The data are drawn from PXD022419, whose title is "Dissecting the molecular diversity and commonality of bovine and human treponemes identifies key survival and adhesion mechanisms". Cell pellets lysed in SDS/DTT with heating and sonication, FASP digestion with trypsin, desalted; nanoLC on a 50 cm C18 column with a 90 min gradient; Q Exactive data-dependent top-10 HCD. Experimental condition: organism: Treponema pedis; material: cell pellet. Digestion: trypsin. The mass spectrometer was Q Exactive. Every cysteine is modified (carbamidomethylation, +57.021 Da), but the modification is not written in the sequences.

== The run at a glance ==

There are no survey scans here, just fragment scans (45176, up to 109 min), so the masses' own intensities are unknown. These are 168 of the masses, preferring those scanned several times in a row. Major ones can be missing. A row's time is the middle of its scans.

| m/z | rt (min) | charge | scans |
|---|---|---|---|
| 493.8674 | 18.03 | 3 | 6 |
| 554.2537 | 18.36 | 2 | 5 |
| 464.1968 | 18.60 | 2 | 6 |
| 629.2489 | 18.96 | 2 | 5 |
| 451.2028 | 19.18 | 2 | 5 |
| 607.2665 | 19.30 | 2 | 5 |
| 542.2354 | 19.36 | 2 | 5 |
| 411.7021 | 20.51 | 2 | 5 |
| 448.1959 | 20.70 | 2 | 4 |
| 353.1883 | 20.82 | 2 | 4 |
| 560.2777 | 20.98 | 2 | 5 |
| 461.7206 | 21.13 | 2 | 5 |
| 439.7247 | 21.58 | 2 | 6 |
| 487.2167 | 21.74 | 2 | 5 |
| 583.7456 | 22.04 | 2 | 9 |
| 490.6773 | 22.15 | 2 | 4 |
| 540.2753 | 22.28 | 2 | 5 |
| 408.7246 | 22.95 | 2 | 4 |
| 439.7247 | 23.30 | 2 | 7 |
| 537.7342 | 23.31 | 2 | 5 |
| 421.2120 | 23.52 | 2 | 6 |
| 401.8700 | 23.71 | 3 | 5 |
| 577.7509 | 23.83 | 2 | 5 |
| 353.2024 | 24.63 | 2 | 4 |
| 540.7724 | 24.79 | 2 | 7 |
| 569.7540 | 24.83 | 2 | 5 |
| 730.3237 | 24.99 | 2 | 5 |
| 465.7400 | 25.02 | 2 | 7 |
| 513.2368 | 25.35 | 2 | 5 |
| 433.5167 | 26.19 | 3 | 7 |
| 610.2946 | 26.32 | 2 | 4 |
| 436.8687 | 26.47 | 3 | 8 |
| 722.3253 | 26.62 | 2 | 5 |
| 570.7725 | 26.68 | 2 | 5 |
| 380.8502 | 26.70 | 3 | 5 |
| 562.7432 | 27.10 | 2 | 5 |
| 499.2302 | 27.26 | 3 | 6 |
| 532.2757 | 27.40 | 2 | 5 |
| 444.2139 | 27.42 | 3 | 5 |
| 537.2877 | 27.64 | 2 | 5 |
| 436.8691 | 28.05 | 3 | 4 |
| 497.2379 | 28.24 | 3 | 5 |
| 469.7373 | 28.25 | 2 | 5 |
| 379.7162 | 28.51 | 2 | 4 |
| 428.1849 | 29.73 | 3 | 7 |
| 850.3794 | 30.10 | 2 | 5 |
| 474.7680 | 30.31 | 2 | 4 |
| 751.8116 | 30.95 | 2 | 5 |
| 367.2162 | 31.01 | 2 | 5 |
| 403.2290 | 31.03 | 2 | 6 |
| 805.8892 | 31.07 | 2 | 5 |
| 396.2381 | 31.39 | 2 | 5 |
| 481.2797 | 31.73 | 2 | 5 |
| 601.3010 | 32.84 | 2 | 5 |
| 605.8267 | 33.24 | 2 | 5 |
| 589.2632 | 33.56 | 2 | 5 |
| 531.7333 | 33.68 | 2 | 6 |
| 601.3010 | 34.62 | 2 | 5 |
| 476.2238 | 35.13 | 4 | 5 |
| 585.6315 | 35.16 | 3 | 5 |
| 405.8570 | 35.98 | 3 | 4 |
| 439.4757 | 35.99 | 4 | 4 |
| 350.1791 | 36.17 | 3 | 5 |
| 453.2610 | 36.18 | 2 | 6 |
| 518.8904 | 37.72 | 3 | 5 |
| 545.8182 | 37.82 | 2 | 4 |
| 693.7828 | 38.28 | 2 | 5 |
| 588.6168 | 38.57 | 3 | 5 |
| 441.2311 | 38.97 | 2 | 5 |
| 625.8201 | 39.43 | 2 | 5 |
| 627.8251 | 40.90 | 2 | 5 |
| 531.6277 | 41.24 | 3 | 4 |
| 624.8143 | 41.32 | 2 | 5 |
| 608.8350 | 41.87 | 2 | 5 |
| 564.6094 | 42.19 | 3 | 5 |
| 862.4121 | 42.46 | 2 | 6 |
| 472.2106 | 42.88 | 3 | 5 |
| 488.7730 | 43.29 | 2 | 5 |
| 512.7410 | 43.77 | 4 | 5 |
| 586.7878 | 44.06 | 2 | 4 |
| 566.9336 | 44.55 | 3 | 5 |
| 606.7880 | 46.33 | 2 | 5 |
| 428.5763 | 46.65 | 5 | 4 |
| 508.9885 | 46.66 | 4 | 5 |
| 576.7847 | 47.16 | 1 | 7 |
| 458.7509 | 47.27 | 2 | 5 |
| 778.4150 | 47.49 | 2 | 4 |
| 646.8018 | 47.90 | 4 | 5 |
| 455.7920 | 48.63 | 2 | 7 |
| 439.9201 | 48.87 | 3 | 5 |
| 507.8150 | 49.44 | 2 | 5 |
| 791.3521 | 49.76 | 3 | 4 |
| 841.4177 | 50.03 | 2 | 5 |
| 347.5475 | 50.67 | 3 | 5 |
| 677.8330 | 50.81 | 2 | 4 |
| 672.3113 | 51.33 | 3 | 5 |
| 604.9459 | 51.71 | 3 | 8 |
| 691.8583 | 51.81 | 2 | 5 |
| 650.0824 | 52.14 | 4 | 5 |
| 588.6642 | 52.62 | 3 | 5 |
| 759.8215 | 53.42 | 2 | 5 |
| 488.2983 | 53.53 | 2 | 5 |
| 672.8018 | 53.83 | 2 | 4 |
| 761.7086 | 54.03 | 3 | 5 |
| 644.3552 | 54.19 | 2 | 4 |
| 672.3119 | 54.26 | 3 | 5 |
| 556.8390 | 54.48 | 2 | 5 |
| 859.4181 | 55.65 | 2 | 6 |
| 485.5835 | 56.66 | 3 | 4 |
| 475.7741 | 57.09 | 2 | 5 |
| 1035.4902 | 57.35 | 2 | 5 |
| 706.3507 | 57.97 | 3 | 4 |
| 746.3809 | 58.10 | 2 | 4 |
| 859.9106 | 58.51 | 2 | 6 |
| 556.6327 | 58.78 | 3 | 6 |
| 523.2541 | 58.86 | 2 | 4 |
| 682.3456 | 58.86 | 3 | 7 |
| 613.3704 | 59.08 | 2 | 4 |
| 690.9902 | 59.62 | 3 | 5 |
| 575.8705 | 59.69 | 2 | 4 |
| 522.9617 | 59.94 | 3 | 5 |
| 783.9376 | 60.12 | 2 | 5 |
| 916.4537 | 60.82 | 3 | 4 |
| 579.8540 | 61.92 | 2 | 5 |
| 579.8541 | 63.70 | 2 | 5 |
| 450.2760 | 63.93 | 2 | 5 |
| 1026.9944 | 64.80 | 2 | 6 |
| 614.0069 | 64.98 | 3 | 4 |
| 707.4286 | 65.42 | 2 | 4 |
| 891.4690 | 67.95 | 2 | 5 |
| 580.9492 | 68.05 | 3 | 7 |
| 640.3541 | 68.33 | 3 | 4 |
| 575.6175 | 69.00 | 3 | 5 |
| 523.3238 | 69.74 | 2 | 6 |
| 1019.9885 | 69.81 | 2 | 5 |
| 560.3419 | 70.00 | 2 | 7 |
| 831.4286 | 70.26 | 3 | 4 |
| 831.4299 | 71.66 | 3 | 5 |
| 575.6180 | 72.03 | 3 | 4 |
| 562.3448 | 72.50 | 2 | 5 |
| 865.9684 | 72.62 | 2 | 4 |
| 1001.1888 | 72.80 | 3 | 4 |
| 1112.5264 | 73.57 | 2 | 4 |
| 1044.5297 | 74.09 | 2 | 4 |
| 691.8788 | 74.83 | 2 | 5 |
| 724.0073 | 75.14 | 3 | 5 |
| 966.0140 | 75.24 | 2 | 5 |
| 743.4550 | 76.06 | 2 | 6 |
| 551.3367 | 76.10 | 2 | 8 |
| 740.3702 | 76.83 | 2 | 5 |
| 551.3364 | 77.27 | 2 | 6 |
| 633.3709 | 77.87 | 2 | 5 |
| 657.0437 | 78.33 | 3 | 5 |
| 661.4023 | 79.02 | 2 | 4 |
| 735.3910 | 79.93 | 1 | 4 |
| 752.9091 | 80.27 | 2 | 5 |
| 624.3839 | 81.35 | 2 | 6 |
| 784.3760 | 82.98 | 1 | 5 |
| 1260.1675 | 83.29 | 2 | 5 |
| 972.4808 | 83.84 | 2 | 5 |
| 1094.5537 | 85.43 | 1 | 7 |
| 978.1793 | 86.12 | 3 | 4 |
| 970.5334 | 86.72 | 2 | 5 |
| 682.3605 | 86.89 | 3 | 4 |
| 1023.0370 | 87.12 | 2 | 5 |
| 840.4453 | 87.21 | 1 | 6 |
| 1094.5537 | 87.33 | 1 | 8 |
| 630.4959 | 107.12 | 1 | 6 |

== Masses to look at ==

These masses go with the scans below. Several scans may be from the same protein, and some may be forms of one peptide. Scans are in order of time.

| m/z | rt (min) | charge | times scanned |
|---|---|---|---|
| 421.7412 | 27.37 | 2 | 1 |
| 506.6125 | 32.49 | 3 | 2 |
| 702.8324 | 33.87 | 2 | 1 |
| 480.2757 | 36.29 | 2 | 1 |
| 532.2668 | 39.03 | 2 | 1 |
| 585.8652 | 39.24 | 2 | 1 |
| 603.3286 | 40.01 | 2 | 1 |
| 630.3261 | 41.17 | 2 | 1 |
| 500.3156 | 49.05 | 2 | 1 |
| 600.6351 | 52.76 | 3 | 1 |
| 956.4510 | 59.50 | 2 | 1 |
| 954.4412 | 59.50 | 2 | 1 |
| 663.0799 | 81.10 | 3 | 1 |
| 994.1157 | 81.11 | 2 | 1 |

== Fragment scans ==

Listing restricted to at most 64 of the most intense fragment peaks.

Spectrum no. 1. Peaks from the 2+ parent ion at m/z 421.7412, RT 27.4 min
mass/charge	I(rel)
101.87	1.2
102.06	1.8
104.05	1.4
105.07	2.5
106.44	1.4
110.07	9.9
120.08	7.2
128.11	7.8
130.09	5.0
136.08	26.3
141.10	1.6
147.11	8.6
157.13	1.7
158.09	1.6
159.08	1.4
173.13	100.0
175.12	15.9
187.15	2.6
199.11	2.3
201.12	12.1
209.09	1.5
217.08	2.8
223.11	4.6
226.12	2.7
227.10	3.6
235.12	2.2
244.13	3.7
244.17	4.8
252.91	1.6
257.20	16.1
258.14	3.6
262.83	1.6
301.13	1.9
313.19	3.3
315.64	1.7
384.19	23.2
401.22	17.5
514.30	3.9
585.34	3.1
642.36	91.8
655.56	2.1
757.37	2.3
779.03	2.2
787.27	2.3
Assigned peaks:
ion	m/z
immonium E	102.06
y1-NH3	158.09
a2	173.13
y1	175.12
int(PE-CO)	199.11
b2	201.12
int(PE-H2O)	209.09
int(PE)	227.10
b3	258.14
y3-NH3	384.19
y3	401.22
y4	514.30
y5	585.34
y6	642.36
First choice: SIGAIPER - almost certain
From: FemAB (TPE_2360, S6A924, Treponema pedis)

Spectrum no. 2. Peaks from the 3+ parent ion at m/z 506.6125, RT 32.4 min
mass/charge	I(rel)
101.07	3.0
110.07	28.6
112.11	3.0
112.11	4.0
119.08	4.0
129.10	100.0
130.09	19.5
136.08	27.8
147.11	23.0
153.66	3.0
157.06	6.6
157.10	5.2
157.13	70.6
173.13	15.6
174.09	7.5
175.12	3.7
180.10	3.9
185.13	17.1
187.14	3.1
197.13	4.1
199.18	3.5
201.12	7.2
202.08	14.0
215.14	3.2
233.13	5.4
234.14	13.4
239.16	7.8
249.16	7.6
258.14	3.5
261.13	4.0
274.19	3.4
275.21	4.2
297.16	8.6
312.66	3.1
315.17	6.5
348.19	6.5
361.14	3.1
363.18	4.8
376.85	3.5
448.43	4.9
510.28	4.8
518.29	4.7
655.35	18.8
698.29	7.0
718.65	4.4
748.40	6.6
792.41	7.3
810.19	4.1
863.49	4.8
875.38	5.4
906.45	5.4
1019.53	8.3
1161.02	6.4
Assigned peaks:
ion	m/z
immonium H	110.07
y1-H2O	129.10
y1-NH3	130.09
y1	147.11
a2	157.13
int(SI-CO)	173.13
int(NS-CO)	174.09
b2	185.13
int(SI)	201.12
int(NS)	202.08
y2	234.14
int(LNS-H2O)	297.16
int(LNS)	315.17
y3	348.19
y9^2	510.28
y5	518.29
y6	655.35
y7	792.41
y8	906.45
y9	1019.53
First choice: ALNSILNHHAVNSK - almost certain
From: Phosphoribosylformylglycinamidine synthase subunit PurL (purL, S5ZXG4, Treponema pedis)

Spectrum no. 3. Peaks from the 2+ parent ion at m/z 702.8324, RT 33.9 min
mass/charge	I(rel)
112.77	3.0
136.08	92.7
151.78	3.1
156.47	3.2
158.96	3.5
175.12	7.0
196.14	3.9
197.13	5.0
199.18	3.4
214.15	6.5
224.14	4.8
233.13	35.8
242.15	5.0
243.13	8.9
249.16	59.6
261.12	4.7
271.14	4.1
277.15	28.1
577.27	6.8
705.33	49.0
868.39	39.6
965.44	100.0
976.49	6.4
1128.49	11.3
Assigned peaks:
ion	m/z
immonium Y	136.08
y1	175.12
int(YP-CO)	233.13
a2	249.16
int(YP)	261.12
b2	277.15
y5	577.27
y7	705.33
y8	868.39
y9	965.44
First choice: LYYPYGASSNNR - almost certain
From: FemAB (TPE_2360, S6A924, Treponema pedis)

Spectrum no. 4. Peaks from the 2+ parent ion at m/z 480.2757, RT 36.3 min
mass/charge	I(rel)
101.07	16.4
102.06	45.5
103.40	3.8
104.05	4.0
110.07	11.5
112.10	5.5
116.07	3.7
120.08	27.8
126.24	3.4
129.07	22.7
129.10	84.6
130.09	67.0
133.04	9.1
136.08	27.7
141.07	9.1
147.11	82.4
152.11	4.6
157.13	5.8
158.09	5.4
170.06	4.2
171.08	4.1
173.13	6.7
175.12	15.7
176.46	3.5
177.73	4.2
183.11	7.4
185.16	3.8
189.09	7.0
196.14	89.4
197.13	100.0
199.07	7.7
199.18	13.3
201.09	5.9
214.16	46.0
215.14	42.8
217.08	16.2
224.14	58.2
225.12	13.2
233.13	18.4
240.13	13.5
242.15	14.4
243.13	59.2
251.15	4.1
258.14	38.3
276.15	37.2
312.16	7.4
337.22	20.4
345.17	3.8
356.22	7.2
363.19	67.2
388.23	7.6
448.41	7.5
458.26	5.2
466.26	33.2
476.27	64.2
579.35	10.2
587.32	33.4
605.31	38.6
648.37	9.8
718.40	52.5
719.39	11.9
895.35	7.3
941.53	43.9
Assigned peaks:
ion	m/z
a1	101.07
immonium E	102.06
y1-H2O	129.10
y1-NH3	130.09
y1	147.11
int(SE-CO)	189.09
int(SE-H2O)	199.07
a2	214.16
int(LE-CO)	215.14
int(SE)	217.08
b2-H2O	224.14
b2-NH3	225.12
b2	242.15
int(LE)	243.13
y2-H2O	258.14
y2	276.15
b3-H2O	337.22
int(LLE)	356.22
y3	363.19
y4-H2O	458.26
b4-H2O	466.26
y4	476.27
b5-H2O	579.35
y5	605.31
y6	718.40
First choice: QLLELSEK - almost certain
From: Phosphoribosylformylglycinamidine synthase subunit PurL (purL, S5ZXG4, Treponema pedis)

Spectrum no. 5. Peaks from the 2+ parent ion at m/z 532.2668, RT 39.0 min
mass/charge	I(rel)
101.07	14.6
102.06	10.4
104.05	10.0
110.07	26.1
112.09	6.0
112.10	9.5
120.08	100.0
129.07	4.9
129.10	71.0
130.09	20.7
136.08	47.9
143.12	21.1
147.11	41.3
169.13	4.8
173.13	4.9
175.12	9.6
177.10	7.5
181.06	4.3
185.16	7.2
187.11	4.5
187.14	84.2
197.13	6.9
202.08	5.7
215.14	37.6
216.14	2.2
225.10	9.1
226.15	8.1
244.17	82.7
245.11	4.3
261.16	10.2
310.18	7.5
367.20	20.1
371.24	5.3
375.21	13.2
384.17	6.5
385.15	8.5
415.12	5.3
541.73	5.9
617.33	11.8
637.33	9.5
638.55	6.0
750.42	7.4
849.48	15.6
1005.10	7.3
Assigned peaks:
ion	m/z
a1	101.07
immonium E	102.06
immonium M	104.05
immonium F	120.08
y1-H2O	129.10
y1-NH3	130.09
y1	147.11
b2-H2O	225.10
y2-H2O	226.15
y2	244.17
y3	375.21
y5	617.33
First choice: QNGFIEMPK - more likely than not
From: Phosphoribosylformylglycinamidine synthase subunit PurL (purL, S5ZXG4, Treponema pedis), if the peptide is right
Apparently also in the isolation window: TLVINGVGYK [z=2] - b2 215.14, y2 310.18, y3 367.20, y6 637.33, y7 750.42, y8 849.48

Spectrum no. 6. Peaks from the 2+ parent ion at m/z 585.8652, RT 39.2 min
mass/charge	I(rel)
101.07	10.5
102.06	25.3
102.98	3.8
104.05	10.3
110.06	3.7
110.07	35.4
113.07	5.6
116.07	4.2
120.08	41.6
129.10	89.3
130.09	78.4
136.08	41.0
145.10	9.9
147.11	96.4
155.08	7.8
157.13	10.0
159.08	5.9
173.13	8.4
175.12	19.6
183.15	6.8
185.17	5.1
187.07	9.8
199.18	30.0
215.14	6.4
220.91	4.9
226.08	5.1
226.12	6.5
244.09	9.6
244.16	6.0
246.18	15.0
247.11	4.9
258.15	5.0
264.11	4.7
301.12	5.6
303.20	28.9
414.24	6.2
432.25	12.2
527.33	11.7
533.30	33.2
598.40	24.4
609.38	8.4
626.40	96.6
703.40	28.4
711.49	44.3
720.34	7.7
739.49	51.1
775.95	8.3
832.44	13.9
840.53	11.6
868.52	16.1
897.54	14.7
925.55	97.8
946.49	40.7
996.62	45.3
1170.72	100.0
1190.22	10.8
Assigned peaks:
ion	m/z
immonium E	102.06
y1-H2O	129.10
y1-NH3	130.09
y1	147.11
int(EG-CO)	159.08
int(EG)	187.07
y2	246.18
int(ISG)	258.15
y3	303.20
y4-H2O	414.24
y4	432.25
b5	527.33
a6	598.40
b6-NH3	609.38
b6	626.40
a7	711.49
b7	739.49
a8	840.53
b8	868.52
b9	925.55
y10-H2O	996.62
precursor	1170.72
First choice: RIISGVIEGVK - almost certain
From: Phosphoribosylformylglycinamidine synthase subunit PurL (purL, S5ZXG4, Treponema pedis)

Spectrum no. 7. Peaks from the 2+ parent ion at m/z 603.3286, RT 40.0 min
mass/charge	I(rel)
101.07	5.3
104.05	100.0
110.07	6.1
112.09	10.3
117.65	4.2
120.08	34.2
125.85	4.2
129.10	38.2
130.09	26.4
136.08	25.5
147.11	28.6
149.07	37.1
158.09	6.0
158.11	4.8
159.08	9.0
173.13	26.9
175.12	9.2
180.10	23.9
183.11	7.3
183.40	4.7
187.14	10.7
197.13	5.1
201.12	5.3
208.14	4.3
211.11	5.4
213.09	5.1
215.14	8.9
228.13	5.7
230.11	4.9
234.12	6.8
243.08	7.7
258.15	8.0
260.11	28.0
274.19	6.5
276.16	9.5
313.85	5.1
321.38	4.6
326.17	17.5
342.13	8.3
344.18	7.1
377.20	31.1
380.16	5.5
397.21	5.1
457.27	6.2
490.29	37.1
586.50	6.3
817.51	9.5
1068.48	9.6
Assigned peaks:
ion	m/z
immonium Q	101.07
immonium M	104.05
y1-H2O	129.10
y1-NH3	130.09
y1	147.11
int(TL-CO)	187.14
int(TL-H2O)	197.13
int(TL)	215.14
b2-NH3	243.08
y2-H2O	258.15
b2	260.11
y2	276.16
int(ETL-H2O)	326.17
int(ETL)	344.18
y3	377.20
int(ETLI)	457.27
y4	490.29
y7	817.51
First choice: MQETLILTEK - highly likely
From: FemAB (TPE_2360, S6A924, Treponema pedis)

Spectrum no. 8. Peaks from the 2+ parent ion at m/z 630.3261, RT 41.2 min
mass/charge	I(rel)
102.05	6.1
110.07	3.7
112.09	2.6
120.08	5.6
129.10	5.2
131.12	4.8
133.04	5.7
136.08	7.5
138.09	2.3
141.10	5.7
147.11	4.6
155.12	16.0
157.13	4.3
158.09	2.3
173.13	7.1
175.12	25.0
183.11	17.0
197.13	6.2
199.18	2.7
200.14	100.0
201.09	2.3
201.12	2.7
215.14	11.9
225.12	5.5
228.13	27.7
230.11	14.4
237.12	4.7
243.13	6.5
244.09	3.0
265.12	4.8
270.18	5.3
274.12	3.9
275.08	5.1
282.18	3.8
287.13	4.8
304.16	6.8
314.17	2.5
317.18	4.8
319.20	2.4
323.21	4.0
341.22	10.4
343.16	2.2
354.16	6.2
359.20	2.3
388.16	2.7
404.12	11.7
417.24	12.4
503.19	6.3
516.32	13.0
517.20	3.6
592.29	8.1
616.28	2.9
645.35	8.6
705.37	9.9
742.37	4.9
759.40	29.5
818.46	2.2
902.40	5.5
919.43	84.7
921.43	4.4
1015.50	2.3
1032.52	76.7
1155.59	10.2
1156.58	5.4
Assigned peaks:
ion	m/z
immonium E	102.05
immonium R-NH3	112.09
immonium C(cam)	133.04
y1-NH3	158.09
y1	175.12
a2	200.14
int(IE-CO)	215.14
int(IE-H2O)	225.12
b2	228.13
int(IE)	243.13
int(NE)	244.09
int(LC)	274.12
int(CN)	275.08
y2-NH3	287.13
y2	304.16
y5-H2O^2	314.17
b3-H2O	323.21
b3	341.22
int(NEV)	343.16
int(LCN)	388.16
int(CNE)	404.12
y3	417.24
y4	516.32
int(LCNE)	517.20
y5	645.35
y6-NH3	742.37
y6	759.40
y7-NH3	902.40
y7	919.43
y8-NH3	1015.50
y8	1032.52
First choice: NLLCNEVIER - almost certain
From: Phosphoribosylformylglycinamidine synthase subunit PurL (purL, S5ZXG4, Treponema pedis)

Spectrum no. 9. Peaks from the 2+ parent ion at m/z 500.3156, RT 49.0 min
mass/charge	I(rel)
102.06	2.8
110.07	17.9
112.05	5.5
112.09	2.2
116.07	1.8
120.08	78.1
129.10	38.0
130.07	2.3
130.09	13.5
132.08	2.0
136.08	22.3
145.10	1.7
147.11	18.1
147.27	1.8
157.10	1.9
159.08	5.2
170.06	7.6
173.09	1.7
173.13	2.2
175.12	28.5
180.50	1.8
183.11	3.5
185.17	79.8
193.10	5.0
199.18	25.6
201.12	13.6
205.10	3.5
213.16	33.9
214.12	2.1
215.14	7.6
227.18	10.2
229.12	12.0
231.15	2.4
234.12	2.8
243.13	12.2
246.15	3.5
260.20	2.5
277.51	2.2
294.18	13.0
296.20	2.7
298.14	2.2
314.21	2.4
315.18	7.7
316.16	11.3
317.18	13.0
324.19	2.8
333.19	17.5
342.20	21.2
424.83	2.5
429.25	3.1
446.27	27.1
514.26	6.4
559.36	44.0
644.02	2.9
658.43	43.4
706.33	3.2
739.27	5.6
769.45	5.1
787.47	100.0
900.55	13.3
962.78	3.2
Assigned peaks:
ion	m/z
immonium E	102.06
immonium R-NH3	112.09
int(SA)	159.08
int(LS-CO)	173.13
y1	175.12
int(LS-H2O)	183.11
a2	185.17
int(LL-CO)	199.18
int(LS)	201.12
b2	213.16
int(LE-CO)	215.14
int(LL)	227.18
int(EV)	229.12
int(LE)	243.13
y2	246.15
a3	314.21
y3-H2O	315.18
y3-NH3	316.16
b3-H2O	324.19
y3	333.19
b3	342.20
y4-NH3	429.25
y4	446.27
y5	559.36
y6	658.43
y7-H2O	769.45
y7	787.47
y8	900.55
First choice: VLEVLLSAR - almost certain
From: Phosphoribosylformylglycinamidine synthase subunit PurL (purL, S5ZXG4, Treponema pedis)

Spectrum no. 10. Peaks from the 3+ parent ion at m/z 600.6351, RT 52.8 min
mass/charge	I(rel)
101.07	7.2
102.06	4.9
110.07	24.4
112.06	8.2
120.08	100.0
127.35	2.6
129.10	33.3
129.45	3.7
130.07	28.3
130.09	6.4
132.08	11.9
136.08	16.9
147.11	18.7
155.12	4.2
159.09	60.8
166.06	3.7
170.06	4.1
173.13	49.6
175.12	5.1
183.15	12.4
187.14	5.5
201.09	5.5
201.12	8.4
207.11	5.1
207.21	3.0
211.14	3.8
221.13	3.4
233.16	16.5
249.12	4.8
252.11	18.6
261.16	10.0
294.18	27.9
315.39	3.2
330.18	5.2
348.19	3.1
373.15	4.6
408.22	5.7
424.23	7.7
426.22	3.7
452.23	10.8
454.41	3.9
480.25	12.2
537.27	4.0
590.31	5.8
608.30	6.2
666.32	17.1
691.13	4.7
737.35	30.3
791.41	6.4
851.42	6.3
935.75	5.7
Assigned peaks:
ion	m/z
immonium Q	101.07
immonium E	102.06
immonium H	110.07
immonium F	120.08
y1-H2O	129.10
y1-NH3	130.09
y1	147.11
immonium W	159.09
a2	173.13
int(PI-CO)	183.15
b2	201.12
int(PI)	211.14
int(NH)	252.11
y2	294.18
int(WGE)	373.15
a4	424.23
b4	452.23
y4	480.25
y5	666.32
y6	737.35
First choice: TVNHPIQSWAWGEFK - almost certain
From: FemAB (TPE_2360, S6A924, Treponema pedis)

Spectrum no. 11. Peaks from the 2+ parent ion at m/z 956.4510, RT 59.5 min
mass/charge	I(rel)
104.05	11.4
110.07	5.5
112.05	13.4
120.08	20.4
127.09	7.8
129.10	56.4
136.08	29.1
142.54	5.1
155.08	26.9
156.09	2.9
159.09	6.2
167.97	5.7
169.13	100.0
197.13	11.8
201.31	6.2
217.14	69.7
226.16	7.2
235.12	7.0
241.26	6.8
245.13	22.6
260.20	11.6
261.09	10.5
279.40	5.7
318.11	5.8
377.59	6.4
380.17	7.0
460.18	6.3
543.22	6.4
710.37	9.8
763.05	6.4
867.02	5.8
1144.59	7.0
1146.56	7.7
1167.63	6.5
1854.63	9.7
Assigned peaks:
ion	m/z
immonium M	104.05
immonium F	120.08
immonium Y	136.08
a2	217.14
b2	245.13
y2	260.20
int(MEG)	318.11
int(CIGE)	460.18
y6	710.37
y9	1146.56
First choice: IMEGSTFYCIGETYKI - more likely than not
From: Phosphoribosylformylglycinamidine synthase subunit PurL (purL, S5ZXG4, Treponema pedis), if the peptide is right

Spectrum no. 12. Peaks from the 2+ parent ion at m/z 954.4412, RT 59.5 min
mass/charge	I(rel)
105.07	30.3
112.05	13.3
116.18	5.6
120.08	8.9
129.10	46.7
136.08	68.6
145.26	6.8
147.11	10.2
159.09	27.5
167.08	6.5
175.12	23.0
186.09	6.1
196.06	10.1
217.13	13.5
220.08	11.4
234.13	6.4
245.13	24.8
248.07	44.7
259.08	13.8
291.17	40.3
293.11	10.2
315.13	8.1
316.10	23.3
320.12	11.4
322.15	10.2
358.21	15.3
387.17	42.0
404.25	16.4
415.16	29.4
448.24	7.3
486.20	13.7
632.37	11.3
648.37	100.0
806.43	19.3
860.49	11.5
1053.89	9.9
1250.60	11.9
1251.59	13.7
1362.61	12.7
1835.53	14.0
Assigned peaks:
ion	m/z
immonium F	120.08
y1-H2O	129.10
immonium Y	136.08
y1	147.11
a2	220.08
b2	248.07
y3	291.17
int(ENA)	315.13
int(PFI)	358.21
y4	404.25
y6	648.37
y8	806.43
First choice: SCYENAVMFGTPFISGK - highly likely
From: Phosphoribosylformylglycinamidine synthase subunit PurL (purL, S5ZXG4, Treponema pedis)

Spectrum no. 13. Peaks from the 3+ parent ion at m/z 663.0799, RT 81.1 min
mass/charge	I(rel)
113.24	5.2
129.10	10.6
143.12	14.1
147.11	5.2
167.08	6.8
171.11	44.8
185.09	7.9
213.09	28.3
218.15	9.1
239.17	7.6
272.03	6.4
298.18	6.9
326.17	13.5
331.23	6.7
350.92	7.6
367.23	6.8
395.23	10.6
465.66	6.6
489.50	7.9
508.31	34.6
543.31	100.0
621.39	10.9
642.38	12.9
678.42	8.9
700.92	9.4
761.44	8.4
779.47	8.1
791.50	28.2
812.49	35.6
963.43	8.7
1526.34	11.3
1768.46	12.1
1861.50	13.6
Assigned peaks:
ion	m/z
y1-H2O	129.10
a2	143.12
y1	147.11
int(PS-H2O)	167.08
b2	171.11
int(PS)	185.09
int(PD)	213.09
y2	218.15
int(PSL)	298.18
int(PDI)	326.17
y3	331.23
int(GIVP)	367.23
int(PPSLL)	508.31
y5	543.31
int(PPSLLI)	621.39
y6	642.38
b7	678.42
b8	791.50
y8	812.49
First choice: VAIPPSLLISAIGIVPDIAK - highly likely
From: Phosphoribosylformylglycinamidine synthase subunit PurL (purL, S5ZXG4, Treponema pedis)

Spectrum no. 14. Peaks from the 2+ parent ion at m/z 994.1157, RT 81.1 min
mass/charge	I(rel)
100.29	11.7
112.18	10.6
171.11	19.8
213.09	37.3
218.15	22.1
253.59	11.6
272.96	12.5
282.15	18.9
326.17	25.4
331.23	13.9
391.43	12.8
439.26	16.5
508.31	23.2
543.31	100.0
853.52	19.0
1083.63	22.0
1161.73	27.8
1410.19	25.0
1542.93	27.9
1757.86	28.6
Same neutral mass as scan 13, at another charge and at about the same time. Recurring here: that scan's b2, y2, y3 and y5.
Assigned peaks:
ion	m/z
b2	171.11
y2	218.15
int(PPS)	282.15
int(PDI)	326.17
y3	331.23
int(PPSLL)	508.31
y5	543.31
y11	1083.63
First choice: VAIPPSLLISAIGIVPDIAK - highly likely
From: Phosphoribosylformylglycinamidine synthase subunit PurL (purL, S5ZXG4, Treponema pedis)

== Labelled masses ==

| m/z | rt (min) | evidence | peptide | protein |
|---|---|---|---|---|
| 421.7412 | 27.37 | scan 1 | SIGAIPER | FemAB (S6A924) |
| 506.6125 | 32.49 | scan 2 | ALNSILNHHAVNSK | purL |
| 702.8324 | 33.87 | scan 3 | LYYPYGASSNNR | FemAB (S6A924) |
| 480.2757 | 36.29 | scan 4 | QLLELSEK | purL |
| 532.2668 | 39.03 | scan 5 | QNGFIEMPK (uncertain) | purL, if the peptide is right |
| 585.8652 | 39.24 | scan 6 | RIISGVIEGVK | purL |
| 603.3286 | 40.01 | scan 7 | MQETLILTEK | FemAB (S6A924) |
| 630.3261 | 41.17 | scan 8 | NLLCNEVIER | purL |
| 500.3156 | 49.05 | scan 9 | VLEVLLSAR | purL |
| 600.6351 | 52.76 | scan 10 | TVNHPIQSWAWGEFK | FemAB (S6A924) |
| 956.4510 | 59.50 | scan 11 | IMEGSTFYCIGETYKI (uncertain) | purL, if the peptide is right |
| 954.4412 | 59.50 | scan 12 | SCYENAVMFGTPFISGK | purL |
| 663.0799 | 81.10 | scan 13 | VAIPPSLLISAIGIVPDIAK | purL |
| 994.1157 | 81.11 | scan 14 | VAIPPSLLISAIGIVPDIAK | purL |

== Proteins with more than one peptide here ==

- Scans 1, 3, 7 and 10: 4 peptides of FemAB (TPE_2360, S6A924, Treponema pedis). These scans cover residues 1-10, 18-32, 34-41 and 249-260 of its 350 residues.
- Scans 2, 4, 6, 8, 9, 12, 13 and 14: 7 peptides of Phosphoribosylformylglycinamidine synthase subunit PurL (purL, S5ZXG4, Treponema pedis). These scans cover residues 142-151, 183-190, 363-373, 468-476, 621-634, 745-761 and 776-795 of its 945 residues. Scans 5 and 11 may belong here too.